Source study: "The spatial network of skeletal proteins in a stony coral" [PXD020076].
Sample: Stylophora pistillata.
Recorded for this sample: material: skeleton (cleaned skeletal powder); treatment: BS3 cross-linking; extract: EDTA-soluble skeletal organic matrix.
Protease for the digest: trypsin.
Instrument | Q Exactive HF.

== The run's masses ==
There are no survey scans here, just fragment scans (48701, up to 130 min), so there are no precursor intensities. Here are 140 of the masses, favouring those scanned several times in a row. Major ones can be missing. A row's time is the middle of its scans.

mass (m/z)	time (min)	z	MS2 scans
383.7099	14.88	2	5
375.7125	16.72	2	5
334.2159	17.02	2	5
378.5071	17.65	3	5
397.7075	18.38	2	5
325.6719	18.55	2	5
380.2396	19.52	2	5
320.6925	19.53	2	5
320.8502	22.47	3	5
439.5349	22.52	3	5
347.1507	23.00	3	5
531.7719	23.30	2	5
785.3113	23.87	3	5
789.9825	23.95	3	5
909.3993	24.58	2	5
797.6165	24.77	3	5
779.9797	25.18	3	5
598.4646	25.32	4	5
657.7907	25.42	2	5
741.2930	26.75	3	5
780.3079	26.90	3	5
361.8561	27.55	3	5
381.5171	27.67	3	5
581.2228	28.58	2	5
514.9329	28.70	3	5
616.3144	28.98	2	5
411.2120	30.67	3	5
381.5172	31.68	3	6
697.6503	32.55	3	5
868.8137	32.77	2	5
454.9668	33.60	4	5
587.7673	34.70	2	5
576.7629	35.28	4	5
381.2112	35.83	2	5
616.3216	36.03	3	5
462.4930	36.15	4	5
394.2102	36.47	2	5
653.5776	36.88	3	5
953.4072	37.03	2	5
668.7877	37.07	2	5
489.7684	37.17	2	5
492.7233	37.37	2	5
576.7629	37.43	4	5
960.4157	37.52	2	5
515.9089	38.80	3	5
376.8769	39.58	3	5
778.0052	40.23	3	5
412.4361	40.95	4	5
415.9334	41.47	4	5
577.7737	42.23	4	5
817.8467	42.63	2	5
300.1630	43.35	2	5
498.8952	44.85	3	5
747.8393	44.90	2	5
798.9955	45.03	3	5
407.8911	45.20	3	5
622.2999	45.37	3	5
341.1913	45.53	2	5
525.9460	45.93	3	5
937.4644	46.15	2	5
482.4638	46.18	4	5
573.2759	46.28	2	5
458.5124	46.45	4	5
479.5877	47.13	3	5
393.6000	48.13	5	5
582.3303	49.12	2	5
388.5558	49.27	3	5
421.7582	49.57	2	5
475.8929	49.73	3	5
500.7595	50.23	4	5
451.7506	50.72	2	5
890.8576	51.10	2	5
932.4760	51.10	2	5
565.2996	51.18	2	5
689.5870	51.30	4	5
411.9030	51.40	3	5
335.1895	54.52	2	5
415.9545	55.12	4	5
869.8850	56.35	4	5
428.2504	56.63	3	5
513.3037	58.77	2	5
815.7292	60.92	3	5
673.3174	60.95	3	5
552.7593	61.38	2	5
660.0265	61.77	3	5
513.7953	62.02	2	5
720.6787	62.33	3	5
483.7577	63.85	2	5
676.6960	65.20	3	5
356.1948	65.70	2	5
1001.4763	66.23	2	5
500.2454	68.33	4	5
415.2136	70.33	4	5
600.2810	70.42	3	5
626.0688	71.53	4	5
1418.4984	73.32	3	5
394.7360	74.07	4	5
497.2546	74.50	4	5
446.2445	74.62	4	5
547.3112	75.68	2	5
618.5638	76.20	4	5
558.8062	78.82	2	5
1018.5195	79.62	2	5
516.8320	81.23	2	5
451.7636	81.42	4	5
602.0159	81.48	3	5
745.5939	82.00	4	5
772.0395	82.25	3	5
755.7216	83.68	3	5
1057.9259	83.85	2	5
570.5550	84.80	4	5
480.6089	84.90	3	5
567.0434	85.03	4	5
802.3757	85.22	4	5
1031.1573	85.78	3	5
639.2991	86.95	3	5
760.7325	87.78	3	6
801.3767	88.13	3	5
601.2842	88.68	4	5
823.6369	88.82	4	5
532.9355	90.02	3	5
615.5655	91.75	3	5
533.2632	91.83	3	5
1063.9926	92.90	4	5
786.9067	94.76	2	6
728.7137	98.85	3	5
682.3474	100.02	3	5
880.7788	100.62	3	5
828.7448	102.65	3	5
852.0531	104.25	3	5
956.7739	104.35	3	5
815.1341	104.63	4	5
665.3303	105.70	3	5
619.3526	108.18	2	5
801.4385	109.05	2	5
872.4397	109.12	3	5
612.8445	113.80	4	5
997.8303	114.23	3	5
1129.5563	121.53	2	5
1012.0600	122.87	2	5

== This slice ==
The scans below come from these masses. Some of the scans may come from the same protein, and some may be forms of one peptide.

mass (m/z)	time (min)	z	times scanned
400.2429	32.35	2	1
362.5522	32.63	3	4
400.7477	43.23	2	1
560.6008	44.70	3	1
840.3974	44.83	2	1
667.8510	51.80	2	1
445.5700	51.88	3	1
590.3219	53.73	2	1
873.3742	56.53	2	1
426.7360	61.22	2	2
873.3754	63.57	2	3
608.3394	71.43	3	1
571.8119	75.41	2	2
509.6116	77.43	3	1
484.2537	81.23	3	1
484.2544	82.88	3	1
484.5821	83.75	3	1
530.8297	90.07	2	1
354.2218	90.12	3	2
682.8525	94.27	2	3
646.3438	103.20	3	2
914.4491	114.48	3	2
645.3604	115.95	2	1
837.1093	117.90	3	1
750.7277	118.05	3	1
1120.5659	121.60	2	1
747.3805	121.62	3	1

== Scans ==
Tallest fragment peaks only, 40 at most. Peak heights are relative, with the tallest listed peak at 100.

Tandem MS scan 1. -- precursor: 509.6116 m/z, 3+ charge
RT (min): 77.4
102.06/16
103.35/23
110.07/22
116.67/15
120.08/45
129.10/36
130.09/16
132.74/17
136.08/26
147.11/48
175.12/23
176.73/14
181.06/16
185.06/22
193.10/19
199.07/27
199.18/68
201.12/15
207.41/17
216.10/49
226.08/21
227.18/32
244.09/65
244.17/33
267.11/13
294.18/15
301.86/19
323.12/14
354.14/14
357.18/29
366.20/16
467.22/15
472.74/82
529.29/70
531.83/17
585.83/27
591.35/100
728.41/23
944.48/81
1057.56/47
Peaks accounted for: 147.11 is y1 | 294.18 is y2 | 591.35 is y5 | 728.41 is y6 | 944.48 is y8 | 472.74 is y8^2 | 1057.56 is y9 | 529.29 is y9^2 | 585.83 is y10^2 | 244.09 is b2 | 357.18 is b3 | 129.10 is y1-H2O | 130.09 is y1-NH3 | 226.08 is b2-H2O | 216.10 is a2 | 199.18 is int(LI-CO) | 201.12 is int(LS) | 227.18 is int(LI) | 267.11 is int(EH) | 354.14 is int(SEH) | 467.22 is int(LSEH) | 102.06 is immonium E | 110.07 is immonium H | 120.08 is immonium F
Candidate sequences:
1. NELILSEHPTVFK, 99%

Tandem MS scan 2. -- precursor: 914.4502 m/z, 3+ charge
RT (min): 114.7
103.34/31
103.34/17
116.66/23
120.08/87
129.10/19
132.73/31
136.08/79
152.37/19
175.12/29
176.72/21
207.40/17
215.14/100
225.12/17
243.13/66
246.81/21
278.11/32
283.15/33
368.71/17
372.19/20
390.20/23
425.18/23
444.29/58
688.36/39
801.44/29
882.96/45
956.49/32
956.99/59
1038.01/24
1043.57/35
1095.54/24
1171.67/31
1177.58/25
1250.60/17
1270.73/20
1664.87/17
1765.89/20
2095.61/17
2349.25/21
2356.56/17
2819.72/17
Peaks accounted for: 175.12 is y1 | 444.29 is y4 | 688.36 is y6 | 801.44 is y7 | 1043.57 is y9 | 1171.67 is y10 | 1270.73 is y11 | 882.96 is y15^2 | 956.49 is y16^2 | 1038.01 is y17^2 | 243.13 is b2 | 390.20 is b3 | 225.12 is b2-H2O | 372.19 is b3-H2O | 215.14 is a2 | 278.11 is int(YN) | 425.18 is int(FYN) | 120.08 is immonium F | 136.08 is immonium Y | 956.99 is y16^2 M+1
Candidate sequences:
1. ELFYNYFTYDDVKELIEDGVIR, 99%

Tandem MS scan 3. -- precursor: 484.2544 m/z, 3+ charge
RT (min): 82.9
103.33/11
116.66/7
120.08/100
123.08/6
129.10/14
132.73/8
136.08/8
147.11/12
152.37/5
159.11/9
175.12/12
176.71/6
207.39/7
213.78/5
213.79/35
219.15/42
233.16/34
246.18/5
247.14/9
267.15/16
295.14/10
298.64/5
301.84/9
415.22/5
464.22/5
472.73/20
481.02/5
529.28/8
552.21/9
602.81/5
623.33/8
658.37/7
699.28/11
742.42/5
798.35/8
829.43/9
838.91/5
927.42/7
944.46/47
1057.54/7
Peaks accounted for: 147.11 is y1 | 246.18 is y2 | 658.37 is y5 | 829.43 is y7 | 415.22 is y7^2 | 944.46 is y8 | 472.73 is y8^2 | 1057.54 is y9 | 529.28 is y9^2 | 602.81 is y10^2 | 247.14 is b2 | 129.10 is y1-H2O | 464.22 is y8-NH3^2 | 219.15 is a2 | 267.15 is int(FF-CO) | 295.14 is int(FF) | 120.08 is immonium F
Candidate sequences:
1. VFFIDGNHQFVK, 99%

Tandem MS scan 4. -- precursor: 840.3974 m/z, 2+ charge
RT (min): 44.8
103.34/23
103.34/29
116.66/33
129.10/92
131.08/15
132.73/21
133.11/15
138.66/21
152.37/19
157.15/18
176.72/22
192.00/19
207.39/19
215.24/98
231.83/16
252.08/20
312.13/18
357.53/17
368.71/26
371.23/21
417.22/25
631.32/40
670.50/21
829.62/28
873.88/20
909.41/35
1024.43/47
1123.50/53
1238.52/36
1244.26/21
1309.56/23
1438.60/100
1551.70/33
Peaks accounted for: 417.22 is y3 | 631.32 is y5 | 909.41 is y7 | 1024.43 is y8 | 1123.50 is y9 | 1238.52 is y10 | 1309.56 is y11 | 1438.60 is y12 | 1551.70 is y13 | 371.23 is b3
Candidate sequences:
1. KIEADVDYN(+0.98)VDNQR, 99%

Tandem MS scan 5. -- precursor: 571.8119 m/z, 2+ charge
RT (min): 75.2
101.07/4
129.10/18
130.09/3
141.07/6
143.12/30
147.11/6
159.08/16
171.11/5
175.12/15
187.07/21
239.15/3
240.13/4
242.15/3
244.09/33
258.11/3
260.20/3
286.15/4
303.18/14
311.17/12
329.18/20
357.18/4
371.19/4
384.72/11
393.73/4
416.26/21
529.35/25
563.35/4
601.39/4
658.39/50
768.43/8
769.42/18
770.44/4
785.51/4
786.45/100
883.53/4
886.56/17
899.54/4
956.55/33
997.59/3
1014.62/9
Peaks accounted for: 175.12 is y1 | 303.18 is y2 | 416.26 is y3 | 529.35 is y4 | 658.39 is y5 | 786.45 is y6 | 393.73 is y6^2 | 899.54 is y7 | 956.55 is y8 | 187.07 is b2 | 244.09 is b3 | 357.18 is b4 | 286.15 is y2-NH3 | 768.43 is y6-H2O | 769.42 is y6-NH3 | 384.72 is y6-H2O^2 | 159.08 is a2 | 329.18 is a4 | 143.12 is int(GI-CO) | 171.11 is int(GI) | 242.15 is int(IQ) | 258.11 is int(QE) | 371.19 is int(IQE) | 101.07 is immonium Q
Candidate sequences:
1. GEGIQELLQR, 99%

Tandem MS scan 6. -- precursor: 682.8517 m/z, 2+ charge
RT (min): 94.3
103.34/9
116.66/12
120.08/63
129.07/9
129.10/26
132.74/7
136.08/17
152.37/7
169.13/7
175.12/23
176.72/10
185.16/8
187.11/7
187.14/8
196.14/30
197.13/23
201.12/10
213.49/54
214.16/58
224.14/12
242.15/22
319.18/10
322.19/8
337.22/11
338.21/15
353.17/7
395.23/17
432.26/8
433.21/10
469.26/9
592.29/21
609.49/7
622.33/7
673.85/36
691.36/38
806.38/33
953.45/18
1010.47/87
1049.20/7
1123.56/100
Peaks accounted for: 175.12 is y1 | 319.18 is y3 | 432.26 is y4 | 592.29 is y5 | 691.36 is y6 | 806.38 is y7 | 953.45 is y8 | 1010.47 is y9 | 1123.56 is y10 | 242.15 is b2 | 224.14 is b2-H2O | 337.22 is b3-H2O | 338.21 is b3-NH3 | 395.23 is b4-NH3 | 214.16 is a2 | 673.85 is precursor-H2O^2 | 201.12 is int(LS) | 433.21 is int(LGFD) | 120.08 is immonium F
Candidate sequences:
1. QILGFDVC(+57.02)LSGR, 99%

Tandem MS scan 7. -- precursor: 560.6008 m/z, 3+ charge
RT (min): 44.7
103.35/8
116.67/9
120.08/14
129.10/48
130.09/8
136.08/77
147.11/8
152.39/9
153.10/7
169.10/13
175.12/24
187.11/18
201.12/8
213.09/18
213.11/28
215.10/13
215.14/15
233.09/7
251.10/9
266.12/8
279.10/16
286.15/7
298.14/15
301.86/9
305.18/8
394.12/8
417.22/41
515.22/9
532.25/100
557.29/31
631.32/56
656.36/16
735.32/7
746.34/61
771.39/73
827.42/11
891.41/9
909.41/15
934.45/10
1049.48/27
Same neutral mass as scan 4, in a different charge state and at about the same time. Shared peaks include scan 4's y3, y5 and y7.
Peaks accounted for: 175.12 is y1 | 417.22 is y3 | 532.25 is y4 | 631.32 is y5 | 746.34 is y6 | 909.41 is y7 | 557.29 is b5 | 656.36 is b6 | 771.39 is b7 | 934.45 is b8 | 1049.48 is b9 | 286.15 is y2-NH3 | 515.22 is y4-NH3 | 187.11 is int(DV-CO) | 215.10 is int(DV) | 251.10 is int(DY-CO) | 279.10 is int(DY) | 394.12 is int(DYN(+0.98)) | 136.08 is immonium Y
Candidate sequences:
1. KIEADVDYN(+0.98)VDNQR, 99%

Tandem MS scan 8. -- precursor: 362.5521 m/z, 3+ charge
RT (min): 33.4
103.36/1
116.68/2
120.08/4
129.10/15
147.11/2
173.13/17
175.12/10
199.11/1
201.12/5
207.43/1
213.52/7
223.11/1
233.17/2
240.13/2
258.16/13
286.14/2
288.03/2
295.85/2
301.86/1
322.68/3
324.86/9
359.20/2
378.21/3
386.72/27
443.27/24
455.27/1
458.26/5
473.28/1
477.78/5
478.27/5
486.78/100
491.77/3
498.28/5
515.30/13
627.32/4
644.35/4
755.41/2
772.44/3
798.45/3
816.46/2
Peaks accounted for: 175.12 is y1 | 515.30 is y4 | 258.16 is y4^2 | 644.35 is y5 | 322.68 is y5^2 | 772.44 is y6 | 386.72 is y6^2 | 443.27 is y7^2 | 295.85 is y7^3 | 486.78 is y8^2 | 324.86 is y8^3 | 201.12 is b2 | 498.28 is y4-NH3 | 627.32 is y5-NH3 | 755.41 is y6-NH3 | 477.78 is y8-H2O^2 | 478.27 is y8-NH3^2 | 173.13 is a2 | 458.26 is int(SIKE)
Candidate sequences:
1. ISIKEPSRR, 99%

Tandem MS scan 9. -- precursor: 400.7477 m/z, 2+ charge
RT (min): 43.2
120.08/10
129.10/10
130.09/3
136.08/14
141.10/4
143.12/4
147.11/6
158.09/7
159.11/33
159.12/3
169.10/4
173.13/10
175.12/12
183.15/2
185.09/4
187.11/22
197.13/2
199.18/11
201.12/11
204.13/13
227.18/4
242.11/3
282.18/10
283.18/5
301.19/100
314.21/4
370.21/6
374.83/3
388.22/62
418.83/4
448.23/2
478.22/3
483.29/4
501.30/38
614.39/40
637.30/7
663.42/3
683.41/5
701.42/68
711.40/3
Peaks accounted for: 147.11 is y1 | 204.13 is y2 | 301.19 is y3 | 388.22 is y4 | 501.30 is y5 | 614.39 is y6 | 701.42 is y7 | 187.11 is b2 | 129.10 is y1-H2O | 130.09 is y1-NH3 | 283.18 is y3-H2O | 370.21 is y4-H2O | 483.29 is y5-H2O | 683.41 is y7-H2O | 169.10 is b2-H2O | 282.18 is b3-H2O | 159.11 is a2 | 173.13 is int(SI-CO) | 185.09 is int(SP) | 199.18 is int(II-CO) | 201.12 is int(SI) | 227.18 is int(II) | 242.11 is int(SPG) | 314.21 is int(SII)
Candidate sequences:
1. VSIISPGK, 99%

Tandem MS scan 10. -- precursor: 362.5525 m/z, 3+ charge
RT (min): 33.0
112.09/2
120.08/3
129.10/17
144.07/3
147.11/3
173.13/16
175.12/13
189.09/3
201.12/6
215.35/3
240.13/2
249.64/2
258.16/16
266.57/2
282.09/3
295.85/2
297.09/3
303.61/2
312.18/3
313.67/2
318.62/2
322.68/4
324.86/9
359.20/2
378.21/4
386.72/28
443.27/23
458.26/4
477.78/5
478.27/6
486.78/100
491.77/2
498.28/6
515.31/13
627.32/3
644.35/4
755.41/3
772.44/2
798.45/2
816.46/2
The same precursor as scan 8 and at about the same time. The peaks in common include that scan's y5, y5^2, y6, y6^2, y7^2, y7^3, y8^2 and y8^3.
Peaks accounted for: 175.12 is y1 | 515.31 is y4 | 258.16 is y4^2 | 644.35 is y5 | 322.68 is y5^2 | 772.44 is y6 | 386.72 is y6^2 | 443.27 is y7^2 | 295.85 is y7^3 | 486.78 is y8^2 | 324.86 is y8^3 | 201.12 is b2 | 498.28 is y4-NH3 | 249.64 is y4-NH3^2 | 627.32 is y5-NH3 | 313.67 is y5-H2O^2 | 477.78 is y8-H2O^2 | 478.27 is y8-NH3^2 | 173.13 is a2 | 458.26 is int(SIKE) | 112.09 is immonium R-NH3
Candidate sequences:
1. ISIKEPSRR, 99%

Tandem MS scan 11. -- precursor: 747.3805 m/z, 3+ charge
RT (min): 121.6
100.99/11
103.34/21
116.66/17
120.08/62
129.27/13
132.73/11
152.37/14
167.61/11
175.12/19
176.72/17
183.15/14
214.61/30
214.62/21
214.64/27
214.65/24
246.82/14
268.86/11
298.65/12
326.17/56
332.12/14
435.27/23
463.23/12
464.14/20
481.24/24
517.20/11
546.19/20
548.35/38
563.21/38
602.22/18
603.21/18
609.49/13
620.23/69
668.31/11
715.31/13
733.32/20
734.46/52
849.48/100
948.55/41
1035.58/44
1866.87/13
Peaks accounted for: 175.12 is y1 | 435.27 is y3 | 548.35 is y4 | 734.46 is y6 | 849.48 is y7 | 948.55 is y8 | 1035.58 is y9 | 464.14 is b4 | 563.21 is b5 | 620.23 is b6 | 733.32 is b7 | 546.19 is b5-NH3 | 602.22 is b6-H2O | 603.21 is b6-NH3 | 715.31 is b7-H2O | 326.17 is int(PLD) | 120.08 is immonium F
Candidate sequences:
1. QPSC(+47.98)VGLPLDFSVDSVLFLR, 85%

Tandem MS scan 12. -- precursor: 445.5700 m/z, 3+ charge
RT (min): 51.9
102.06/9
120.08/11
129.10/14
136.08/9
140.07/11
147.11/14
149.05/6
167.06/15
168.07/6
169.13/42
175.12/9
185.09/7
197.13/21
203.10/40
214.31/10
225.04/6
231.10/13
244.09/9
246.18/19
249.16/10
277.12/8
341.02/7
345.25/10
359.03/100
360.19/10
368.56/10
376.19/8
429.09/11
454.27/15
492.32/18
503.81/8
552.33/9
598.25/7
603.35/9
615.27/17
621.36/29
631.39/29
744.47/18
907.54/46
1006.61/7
Peaks accounted for: 147.11 is y1 | 246.18 is y2 | 345.25 is y3 | 492.32 is y4 | 621.36 is y5 | 244.09 is b2 | 615.27 is b5 | 129.10 is y1-H2O | 603.35 is y5-H2O | 598.25 is b5-NH3 | 376.19 is int(VEF) | 102.06 is immonium E | 120.08 is immonium F
Candidate sequences:
1. NEKNEVEFVVK, 99%

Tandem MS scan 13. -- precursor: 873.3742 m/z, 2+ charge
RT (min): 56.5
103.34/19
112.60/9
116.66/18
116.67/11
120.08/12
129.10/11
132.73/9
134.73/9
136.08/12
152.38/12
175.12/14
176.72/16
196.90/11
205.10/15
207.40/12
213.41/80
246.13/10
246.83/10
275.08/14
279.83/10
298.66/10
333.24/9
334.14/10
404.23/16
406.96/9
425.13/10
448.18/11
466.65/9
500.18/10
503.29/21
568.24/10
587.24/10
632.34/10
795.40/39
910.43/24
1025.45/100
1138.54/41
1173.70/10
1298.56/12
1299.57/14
Peaks accounted for: 175.12 is y1 | 404.23 is y3 | 503.29 is y4 | 632.34 is y5 | 795.40 is y6 | 910.43 is y7 | 1025.45 is y8 | 1138.54 is y9 | 1298.56 is y10 | 205.10 is b2 | 334.14 is b3 | 448.18 is b4 | 275.08 is int(NC(+57.02)) | 120.08 is immonium F | 136.08 is immonium Y | 1299.57 is y10 M+1
Candidate sequences:
1. FGENC(+57.02)LS(+27.99)DYEVQTR, 90%

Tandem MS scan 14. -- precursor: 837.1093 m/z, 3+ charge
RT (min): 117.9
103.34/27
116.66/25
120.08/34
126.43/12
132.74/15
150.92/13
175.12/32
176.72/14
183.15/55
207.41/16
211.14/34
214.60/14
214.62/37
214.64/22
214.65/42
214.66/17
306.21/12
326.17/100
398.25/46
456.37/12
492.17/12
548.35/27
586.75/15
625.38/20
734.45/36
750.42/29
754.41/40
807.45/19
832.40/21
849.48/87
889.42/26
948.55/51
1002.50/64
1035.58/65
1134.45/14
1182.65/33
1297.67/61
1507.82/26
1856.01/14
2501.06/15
Against scan 11, the neutral mass is about 269.19 Da heavier. Recurring here: that scan's y1, y4, y6, y7, y8 and y9. Shifted by that mass: scan 11's b5 to 832.40 (b7 here), b6 to 889.42 (b8 here), b7 to 1002.50 (b9 here).
Peaks accounted for: 175.12 is y1 | 548.35 is y4 | 734.45 is y6 | 849.48 is y7 | 948.55 is y8 | 1035.58 is y9 | 1182.65 is y10 | 1297.67 is y11 | 1507.82 is y13 | 754.41 is y13^2 | 398.25 is b3 | 832.40 is b7 | 889.42 is b8 | 1002.50 is b9 | 183.15 is int(LP-CO) | 211.14 is int(LP) | 326.17 is int(PLD) | 492.17 is int(PSC(+47.98)VG) | 120.08 is immonium F
Candidate sequences:
1. IRQPSC(+47.98)VGLPLDFSVDSVLFLR, 85%

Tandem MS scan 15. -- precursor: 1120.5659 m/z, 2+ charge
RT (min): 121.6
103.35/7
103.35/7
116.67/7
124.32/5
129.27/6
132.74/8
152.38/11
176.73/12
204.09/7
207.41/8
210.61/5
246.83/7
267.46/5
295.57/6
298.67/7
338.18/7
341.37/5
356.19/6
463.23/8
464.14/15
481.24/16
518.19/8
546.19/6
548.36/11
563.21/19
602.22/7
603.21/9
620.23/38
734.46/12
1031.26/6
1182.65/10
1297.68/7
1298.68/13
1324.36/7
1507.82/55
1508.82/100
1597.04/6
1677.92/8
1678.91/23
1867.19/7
Peaks accounted for: 548.36 is y4 | 734.46 is y6 | 1182.65 is y10 | 1297.68 is y11 | 1507.82 is y13 | 1677.92 is y15 | 464.14 is b4 | 563.21 is b5 | 620.23 is b6 | 546.19 is b5-NH3 | 602.22 is b6-H2O | 603.21 is b6-NH3 | 1508.82 is y13 M+1
Candidate sequences:
1. QPSC(+47.98)VGLPLDFSVDSVLFLR, 35%

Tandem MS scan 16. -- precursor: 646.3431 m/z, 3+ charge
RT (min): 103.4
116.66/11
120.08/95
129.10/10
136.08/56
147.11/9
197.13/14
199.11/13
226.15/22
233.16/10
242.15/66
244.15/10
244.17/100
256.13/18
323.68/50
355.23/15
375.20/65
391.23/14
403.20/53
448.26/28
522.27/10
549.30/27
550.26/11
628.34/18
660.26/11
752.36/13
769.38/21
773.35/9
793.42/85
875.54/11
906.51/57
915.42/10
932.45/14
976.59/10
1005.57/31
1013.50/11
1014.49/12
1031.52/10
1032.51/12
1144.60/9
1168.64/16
Peaks accounted for: 147.11 is y1 | 244.17 is y2 | 391.23 is y3 | 448.26 is y4 | 549.30 is y5 | 323.68 is y6^2 | 793.42 is y7 | 906.51 is y8 | 1005.57 is y9 | 1168.64 is y10 | 242.15 is b3 | 355.23 is b4 | 769.38 is b8 | 932.45 is b9 | 1031.52 is b10 | 1144.60 is b11 | 129.10 is y1-H2O | 226.15 is y2-H2O | 628.34 is y6-H2O | 752.36 is b8-NH3 | 915.42 is b9-NH3 | 1013.50 is b10-H2O | 1014.49 is b10-NH3 | 199.11 is int(PT) | 256.13 is int(PTG) | 403.20 is int(FPTG) | 120.08 is immonium F | 136.08 is immonium Y | 1032.51 is b10 M+1
Candidate sequences:
1. GALLGNNEYVLFPTGFPK, 75%

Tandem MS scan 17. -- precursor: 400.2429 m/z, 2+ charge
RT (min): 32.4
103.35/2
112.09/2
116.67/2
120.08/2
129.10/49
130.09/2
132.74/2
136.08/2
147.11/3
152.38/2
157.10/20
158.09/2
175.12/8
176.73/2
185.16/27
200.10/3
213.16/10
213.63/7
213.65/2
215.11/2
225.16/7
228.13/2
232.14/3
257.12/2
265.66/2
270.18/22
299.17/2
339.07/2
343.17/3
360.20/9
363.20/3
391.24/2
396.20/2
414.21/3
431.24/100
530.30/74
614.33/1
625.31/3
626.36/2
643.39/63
Peaks accounted for: 175.12 is y1 | 232.14 is y2 | 360.20 is y3 | 431.24 is y4 | 530.30 is y5 | 265.66 is y5^2 | 643.39 is y6 | 157.10 is b2 | 270.18 is b3 | 158.09 is y1-NH3 | 215.11 is y2-NH3 | 343.17 is y3-NH3 | 414.21 is y4-NH3 | 626.36 is y6-NH3 | 129.10 is a2 | 391.24 is precursor-H2O^2 | 185.16 is int(VL-CO) | 200.10 is int(AQ) | 213.16 is int(VL) | 257.12 is int(AQG) | 299.17 is int(VAQ) | 112.09 is immonium R-NH3
Candidate sequences:
1. GVLVAQGR, 99%

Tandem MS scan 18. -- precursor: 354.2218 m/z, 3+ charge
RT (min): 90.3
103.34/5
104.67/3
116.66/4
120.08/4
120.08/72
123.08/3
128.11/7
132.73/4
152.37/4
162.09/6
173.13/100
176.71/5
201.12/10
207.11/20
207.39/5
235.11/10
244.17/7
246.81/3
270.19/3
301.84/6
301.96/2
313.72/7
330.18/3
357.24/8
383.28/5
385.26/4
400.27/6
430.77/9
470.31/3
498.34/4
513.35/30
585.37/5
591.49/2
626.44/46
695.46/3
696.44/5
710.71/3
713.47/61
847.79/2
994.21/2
Peaks accounted for: 244.17 is y2 | 400.27 is y3 | 513.35 is y4 | 626.44 is y5 | 313.72 is y5^2 | 713.47 is y6 | 357.24 is y6^2 | 430.77 is y7^2 | 201.12 is b2 | 695.46 is y6-H2O | 696.44 is y6-NH3 | 330.18 is b3-H2O | 173.13 is a2 | 207.11 is int(FS-CO) | 235.11 is int(FS) | 270.19 is int(LR) | 383.28 is int(LLR) | 470.31 is int(SLLR) | 120.08 is immonium F
Candidate sequences:
1. SLFSLLRPK, 99%

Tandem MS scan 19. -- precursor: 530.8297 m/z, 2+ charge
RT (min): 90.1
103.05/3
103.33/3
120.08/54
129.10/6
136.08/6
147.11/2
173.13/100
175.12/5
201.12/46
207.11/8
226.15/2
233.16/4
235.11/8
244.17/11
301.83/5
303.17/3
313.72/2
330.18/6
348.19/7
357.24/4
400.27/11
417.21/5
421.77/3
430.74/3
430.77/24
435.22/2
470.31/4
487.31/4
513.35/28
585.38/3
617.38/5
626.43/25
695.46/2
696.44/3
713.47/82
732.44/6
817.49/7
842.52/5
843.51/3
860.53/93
The same neutral mass as scan 18, in a different charge state and at about the same time. Shared peaks include scan 18's y2, y3, y4, y5, y5^2, y6, y6^2 and y7^2.
Peaks accounted for: 147.11 is y1 | 244.17 is y2 | 400.27 is y3 | 513.35 is y4 | 626.43 is y5 | 313.72 is y5^2 | 713.47 is y6 | 357.24 is y6^2 | 860.53 is y7 | 430.77 is y7^2 | 487.31 is y8^2 | 201.12 is b2 | 348.19 is b3 | 435.22 is b4 | 817.49 is b7 | 129.10 is y1-H2O | 226.15 is y2-H2O | 695.46 is y6-H2O | 696.44 is y6-NH3 | 842.52 is y7-H2O | 843.51 is y7-NH3 | 421.77 is y7-H2O^2 | 330.18 is b3-H2O | 417.21 is b4-H2O | 173.13 is a2 | 207.11 is int(FS-CO) | 235.11 is int(FS) | 470.31 is int(SLLR) | 120.08 is immonium F
Candidate sequences:
1. SLFSLLRPK, 99%

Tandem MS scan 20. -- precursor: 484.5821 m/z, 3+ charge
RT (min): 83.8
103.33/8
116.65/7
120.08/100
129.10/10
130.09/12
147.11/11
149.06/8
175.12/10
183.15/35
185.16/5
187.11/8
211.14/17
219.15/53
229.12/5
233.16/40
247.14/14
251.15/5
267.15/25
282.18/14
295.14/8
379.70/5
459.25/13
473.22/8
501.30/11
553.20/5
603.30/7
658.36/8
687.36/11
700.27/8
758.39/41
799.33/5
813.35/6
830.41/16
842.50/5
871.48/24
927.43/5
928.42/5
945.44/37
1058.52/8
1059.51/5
Compared with scan 3, this peptide measures about 0.98 Da heavier. Shared peaks include that scan's b2, y1 and y5. Shifted by that mass, divided by the ion's charge: that scan's y7 to 830.41, y8 to 945.44, y8^2 to 473.22, y9 to 1058.52, y10^2 to 603.30.
Peaks accounted for: 147.11 is y1 | 658.36 is y5 | 830.41 is y7 | 945.44 is y8 | 473.22 is y8^2 | 1058.52 is y9 | 603.30 is y10^2 | 247.14 is b2 | 129.10 is y1-H2O | 130.09 is y1-NH3 | 927.43 is y8-H2O | 928.42 is y8-NH3 | 219.15 is a2 | 229.12 is int(ID) | 267.15 is int(FF-CO) | 295.14 is int(FF) | 120.08 is immonium F
Candidate sequences:
1. VFFIDGN(+0.98)HQFVK, 95%

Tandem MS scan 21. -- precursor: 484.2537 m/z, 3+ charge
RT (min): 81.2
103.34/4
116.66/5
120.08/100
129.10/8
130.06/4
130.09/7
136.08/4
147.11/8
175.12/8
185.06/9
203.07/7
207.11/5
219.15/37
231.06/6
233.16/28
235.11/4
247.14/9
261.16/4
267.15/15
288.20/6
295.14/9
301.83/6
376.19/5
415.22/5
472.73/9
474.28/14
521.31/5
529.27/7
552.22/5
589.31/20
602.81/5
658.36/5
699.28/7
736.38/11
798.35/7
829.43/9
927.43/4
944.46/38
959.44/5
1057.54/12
Same precursor as scan 3, but 2 min earlier. Shared peaks include scan 3's y5, y7, y7^2, y8, y8^2, y9, y9^2 and y10^2.
Peaks accounted for: 147.11 is y1 | 521.31 is y4 | 261.16 is y4^2 | 658.36 is y5 | 829.43 is y7 | 415.22 is y7^2 | 944.46 is y8 | 472.73 is y8^2 | 1057.54 is y9 | 529.27 is y9^2 | 602.81 is y10^2 | 247.14 is b2 | 129.10 is y1-H2O | 130.09 is y1-NH3 | 927.43 is y8-NH3 | 219.15 is a2 | 267.15 is int(FF-CO) | 295.14 is int(FF) | 376.19 is int(FID) | 120.08 is immonium F
Candidate sequences:
1. VFFIDGNHQFVK, 99%

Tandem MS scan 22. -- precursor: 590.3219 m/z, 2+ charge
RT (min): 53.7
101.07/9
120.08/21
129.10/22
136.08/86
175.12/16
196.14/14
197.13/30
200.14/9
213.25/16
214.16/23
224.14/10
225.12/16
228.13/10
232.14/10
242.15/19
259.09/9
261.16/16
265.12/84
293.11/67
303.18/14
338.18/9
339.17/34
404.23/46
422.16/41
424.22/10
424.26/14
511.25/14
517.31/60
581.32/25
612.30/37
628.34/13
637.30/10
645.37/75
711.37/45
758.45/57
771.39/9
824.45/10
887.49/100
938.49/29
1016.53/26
Peaks accounted for: 261.16 is y2 | 424.22 is y3 | 511.25 is y4 | 612.30 is y5 | 711.37 is y6 | 824.45 is y7 | 938.49 is y8 | 242.15 is b2 | 129.10 is y1-H2O | 224.14 is b2-H2O | 225.12 is b2-NH3 | 338.18 is b3-H2O | 339.17 is b3-NH3 | 101.07 is a1 | 214.16 is a2 | 581.32 is precursor-H2O^2 | 136.08 is immonium Y
Candidate sequences:
1. QLNIVTSYNK, 99%
Probable second peptide in the scan: YEELQITAGR/2 at m/z 590.30, with 175.12 is y1 | 232.14 is y2 | 293.11 is b2 | 303.18 is y3 | 404.23 is y4 | 422.16 is b3 | 517.31 is y5 | 645.37 is y6 | 758.45 is y7 | 887.49 is y8 | 1016.53 is y9

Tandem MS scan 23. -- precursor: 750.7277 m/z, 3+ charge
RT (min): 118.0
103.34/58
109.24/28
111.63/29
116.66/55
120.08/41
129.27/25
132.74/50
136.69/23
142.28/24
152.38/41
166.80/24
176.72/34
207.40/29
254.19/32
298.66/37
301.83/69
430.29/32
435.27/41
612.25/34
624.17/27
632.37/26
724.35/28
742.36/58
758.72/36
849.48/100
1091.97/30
Peaks accounted for: 435.27 is y3 | 849.48 is y7 | 742.36 is b7 | 612.25 is b6-NH3 | 724.35 is b7-H2O | 120.08 is immonium F
Candidate sequences:
1. QPSC(+57.02)VGLPLDFSVDSVLFLR as its M+1 isotope, 60%

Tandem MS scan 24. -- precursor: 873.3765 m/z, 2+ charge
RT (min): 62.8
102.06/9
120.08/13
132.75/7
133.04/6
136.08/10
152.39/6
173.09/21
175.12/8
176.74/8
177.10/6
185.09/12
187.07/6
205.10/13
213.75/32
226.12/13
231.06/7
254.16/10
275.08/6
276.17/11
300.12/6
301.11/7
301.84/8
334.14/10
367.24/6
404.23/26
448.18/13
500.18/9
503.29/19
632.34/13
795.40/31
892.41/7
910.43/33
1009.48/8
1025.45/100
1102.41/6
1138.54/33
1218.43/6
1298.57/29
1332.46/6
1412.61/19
Same precursor as scan 13, but 6 min later. The peaks in common include that scan's y3, y4, y5, y6, y7, y8, y9 and y10.
Peaks accounted for: 175.12 is y1 | 276.17 is y2 | 404.23 is y3 | 503.29 is y4 | 632.34 is y5 | 795.40 is y6 | 910.43 is y7 | 1025.45 is y8 | 1138.54 is y9 | 1298.57 is y10 | 1412.61 is y11 | 205.10 is b2 | 334.14 is b3 | 448.18 is b4 | 892.41 is y7-H2O | 177.10 is a2 | 187.07 is int(GE) | 231.06 is int(S(+27.99)D) | 275.08 is int(NC(+57.02)) | 301.11 is int(GEN) | 102.06 is immonium E | 120.08 is immonium F | 133.04 is immonium C(cam) | 136.08 is immonium Y
Candidate sequences:
1. FGENC(+57.02)LS(+27.99)DYEVQTR, 90%

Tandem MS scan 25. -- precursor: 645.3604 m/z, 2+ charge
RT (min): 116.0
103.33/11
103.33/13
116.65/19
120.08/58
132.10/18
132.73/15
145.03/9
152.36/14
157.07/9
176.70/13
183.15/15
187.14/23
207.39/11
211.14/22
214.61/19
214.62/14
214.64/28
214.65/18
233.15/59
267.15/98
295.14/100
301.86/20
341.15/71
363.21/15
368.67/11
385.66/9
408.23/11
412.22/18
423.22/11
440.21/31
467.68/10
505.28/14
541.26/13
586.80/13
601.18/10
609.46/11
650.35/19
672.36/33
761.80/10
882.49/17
Peaks accounted for: 132.10 is y1 | 233.15 is y2 | 672.36 is y6 | 882.49 is y8 | 295.14 is b2 | 408.23 is b3 | 505.28 is b4 | 267.15 is a2 | 183.15 is int(IP-CO) | 211.14 is int(IP) | 341.15 is int(PDQ) | 423.22 is int(PLPD) | 440.21 is int(PDQV) | 541.26 is int(PDQVT) | 650.35 is int(PLPDQV) | 120.08 is immonium F
Candidate sequences:
1. FFIPLPDQVTL, 99%

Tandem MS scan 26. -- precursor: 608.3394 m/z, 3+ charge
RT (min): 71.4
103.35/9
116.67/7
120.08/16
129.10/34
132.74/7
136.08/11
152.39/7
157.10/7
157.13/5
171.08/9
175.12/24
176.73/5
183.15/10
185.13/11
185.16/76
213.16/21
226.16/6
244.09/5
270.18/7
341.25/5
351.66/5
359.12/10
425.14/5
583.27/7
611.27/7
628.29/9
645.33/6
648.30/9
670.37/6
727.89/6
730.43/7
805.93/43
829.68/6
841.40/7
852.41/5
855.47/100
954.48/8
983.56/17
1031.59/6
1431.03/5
Peaks accounted for: 175.12 is y1 | 645.33 is y6 | 855.47 is y8 | 983.56 is y9 | 670.37 is y12^2 | 727.89 is y13^2 | 805.93 is y15^2 | 213.16 is b2 | 270.18 is b3 | 185.16 is a2 | 129.10 is int(VG-CO) | 157.10 is int(VG) | 157.13 is int(LA-CO) | 185.13 is int(LA) | 226.16 is int(KP) | 244.09 is int(EN) | 359.12 is int(DEN)
Candidate sequences:
1. IVGVDENLKPLAGQVN(+0.98)R, 80%
2. IVGVDENLKPLAGQ(+0.98)VNR, 15%

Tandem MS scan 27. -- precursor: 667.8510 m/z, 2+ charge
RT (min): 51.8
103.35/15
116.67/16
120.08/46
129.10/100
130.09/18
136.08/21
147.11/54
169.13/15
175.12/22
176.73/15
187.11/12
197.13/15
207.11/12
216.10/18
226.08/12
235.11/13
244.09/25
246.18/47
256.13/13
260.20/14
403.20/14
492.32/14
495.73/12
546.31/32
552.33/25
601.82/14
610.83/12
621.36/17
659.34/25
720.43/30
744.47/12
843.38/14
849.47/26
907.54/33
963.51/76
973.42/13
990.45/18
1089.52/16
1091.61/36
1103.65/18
Same neutral mass as scan 12, in a different charge state and at about the same time. Shared peaks include scan 12's b2, y1, y2, y4 and y5.
Peaks accounted for: 147.11 is y1 | 246.18 is y2 | 492.32 is y4 | 621.36 is y5 | 720.43 is y6 | 849.47 is y7 | 963.51 is y8 | 1091.61 is y9 | 546.31 is y9^2 | 610.83 is y10^2 | 244.09 is b2 | 843.38 is b7 | 990.45 is b8 | 495.73 is b8^2 | 1089.52 is b9 | 129.10 is y1-H2O | 130.09 is y1-NH3 | 601.82 is y10-H2O^2 | 226.08 is b2-H2O | 973.42 is b8-NH3 | 216.10 is a2 | 659.34 is precursor-NH3^2 | 120.08 is immonium F
Candidate sequences:
1. NEKNEVEFVVK, 99%

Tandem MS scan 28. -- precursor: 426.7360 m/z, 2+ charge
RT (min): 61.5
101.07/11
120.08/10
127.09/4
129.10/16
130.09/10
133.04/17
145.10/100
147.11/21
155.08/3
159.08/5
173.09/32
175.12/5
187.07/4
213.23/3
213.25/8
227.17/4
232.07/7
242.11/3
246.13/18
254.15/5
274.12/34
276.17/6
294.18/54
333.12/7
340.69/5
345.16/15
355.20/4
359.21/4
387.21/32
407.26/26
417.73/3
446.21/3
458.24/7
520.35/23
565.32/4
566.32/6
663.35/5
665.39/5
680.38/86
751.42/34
Peaks accounted for: 147.11 is y1 | 294.18 is y2 | 407.26 is y3 | 520.35 is y4 | 680.38 is y5 | 340.69 is y5^2 | 751.42 is y6 | 173.09 is b2 | 333.12 is b3 | 446.21 is b4 | 129.10 is y1-H2O | 130.09 is y1-NH3 | 276.17 is y2-H2O | 663.35 is y5-NH3 | 155.08 is b2-H2O | 145.10 is a2 | 417.73 is precursor-H2O^2 | 227.17 is int(LI) | 232.07 is int(AC(+57.02)) | 246.13 is int(C(+57.02)L-CO) | 274.12 is int(C(+57.02)L) | 345.16 is int(AC(+57.02)L) | 387.21 is int(C(+57.02)LI) | 458.24 is int(AC(+57.02)LI) | 120.08 is immonium F | 133.04 is immonium C(cam)
Candidate sequences:
1. TAC(+57.02)LIFK, 99%

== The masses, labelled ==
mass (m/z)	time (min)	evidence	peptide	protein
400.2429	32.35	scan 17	GVLVAQGR	CPAMD8
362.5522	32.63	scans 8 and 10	ISIKEPSRR	Vitellogenin (A0A2B4SSW5)
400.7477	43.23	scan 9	VSIISPGK	CPAMD8
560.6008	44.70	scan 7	KIEADVDYN(+0.98)VDNQR	Vitellogenin (A0A2B4SSW5)
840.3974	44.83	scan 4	KIEADVDYN(+0.98)VDNQR	Vitellogenin (A0A2B4SSW5)
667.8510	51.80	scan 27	NEKNEVEFVVK	Vitellogenin (A0A2B4SSW5)
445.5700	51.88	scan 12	NEKNEVEFVVK	Vitellogenin (A0A2B4SSW5)
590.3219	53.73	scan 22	QLNIVTSYNK	Vitellogenin (A0A2B4SSW5)
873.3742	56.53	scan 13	FGENC(+57.02)LS(+27.99)DYEVQTR	Vitellogenin (A0A2B4SSW5)
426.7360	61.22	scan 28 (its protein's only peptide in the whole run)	TAC(+57.02)LIFK	Mfge8 (rests on one peptide)
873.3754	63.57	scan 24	FGENC(+57.02)LS(+27.99)DYEVQTR	Vitellogenin (A0A2B4SSW5)
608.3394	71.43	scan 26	IVGVDENLKPLAGQVN(+0.98)R (site uncertain)	CPAMD8
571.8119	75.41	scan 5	GEGIQELLQR	Vitellogenin (A0A2B4SSW5)
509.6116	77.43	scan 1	NELILSEHPTVFK	Vitellogenin (A0A2B4SSW5)
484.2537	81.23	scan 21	VFFIDGNHQFVK	Vitellogenin (A0A2B4SSW5)
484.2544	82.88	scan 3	VFFIDGNHQFVK	Vitellogenin (A0A2B4SSW5)
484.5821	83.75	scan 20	VFFIDGN(+0.98)HQFVK	Vitellogenin (A0A2B4SSW5)
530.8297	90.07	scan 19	SLFSLLRPK	Vitellogenin (A0A2B4SSW5)
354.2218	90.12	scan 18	SLFSLLRPK	Vitellogenin (A0A2B4SSW5)
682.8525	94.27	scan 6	QILGFDVC(+57.02)LSGR	Vitellogenin (A0A2B4SSW5)
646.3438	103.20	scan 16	GALLGNNEYVLFPTGFPK (uncertain)	-
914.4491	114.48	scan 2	ELFYNYFTYDDVKELIEDGVIR	Vitellogenin (A0A2B4SSW5)
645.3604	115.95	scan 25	FFIPLPDQVTL	Vitellogenin (A0A2B4SSW5)
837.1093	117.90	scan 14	IRQPSC(+47.98)VGLPLDFSVDSVLFLR	Vitellogenin (A0A2B4SSW5)
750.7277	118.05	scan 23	QPSC(+57.02)VGLPLDFSVDSVLFLR as its M+1 isotope (uncertain)	Vitellogenin (A0A2B4SSW5), if the peptide is right
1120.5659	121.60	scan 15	QPSC(+47.98)VGLPLDFSVDSVLFLR (only a guess)	Vitellogenin (A0A2B4SSW5), if the peptide is right
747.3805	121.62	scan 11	QPSC(+47.98)VGLPLDFSVDSVLFLR	Vitellogenin (A0A2B4SSW5)

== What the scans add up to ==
- Scans 1, 2, 3, 4, 5, 6, 7, 8, 10, 11, 12, 13, 14, 18, 19, 20, 21, 22, 24, 25 and 27: 14 peptides of Vitellogenin (AWC38_SpisGene2954, A0A2B4SSW5). These scans cover residues 550-559, 572-580, 619-640, 668-689, 702-712, 848-872, 1032-1043, 1108-1121, 1156-1188 and 1220-1230 of its 1551 residues. Scans 15 and 23 may belong here too.
- Scans 9, 17 and 26: 3 peptides of C3 and PZP-like alpha-2-macroglobulin domain-containing protein 8 (CPAMD8, A0A2B4SGM1). These scans cover residues 834-858 and 1183-1190 of its 2266 residues.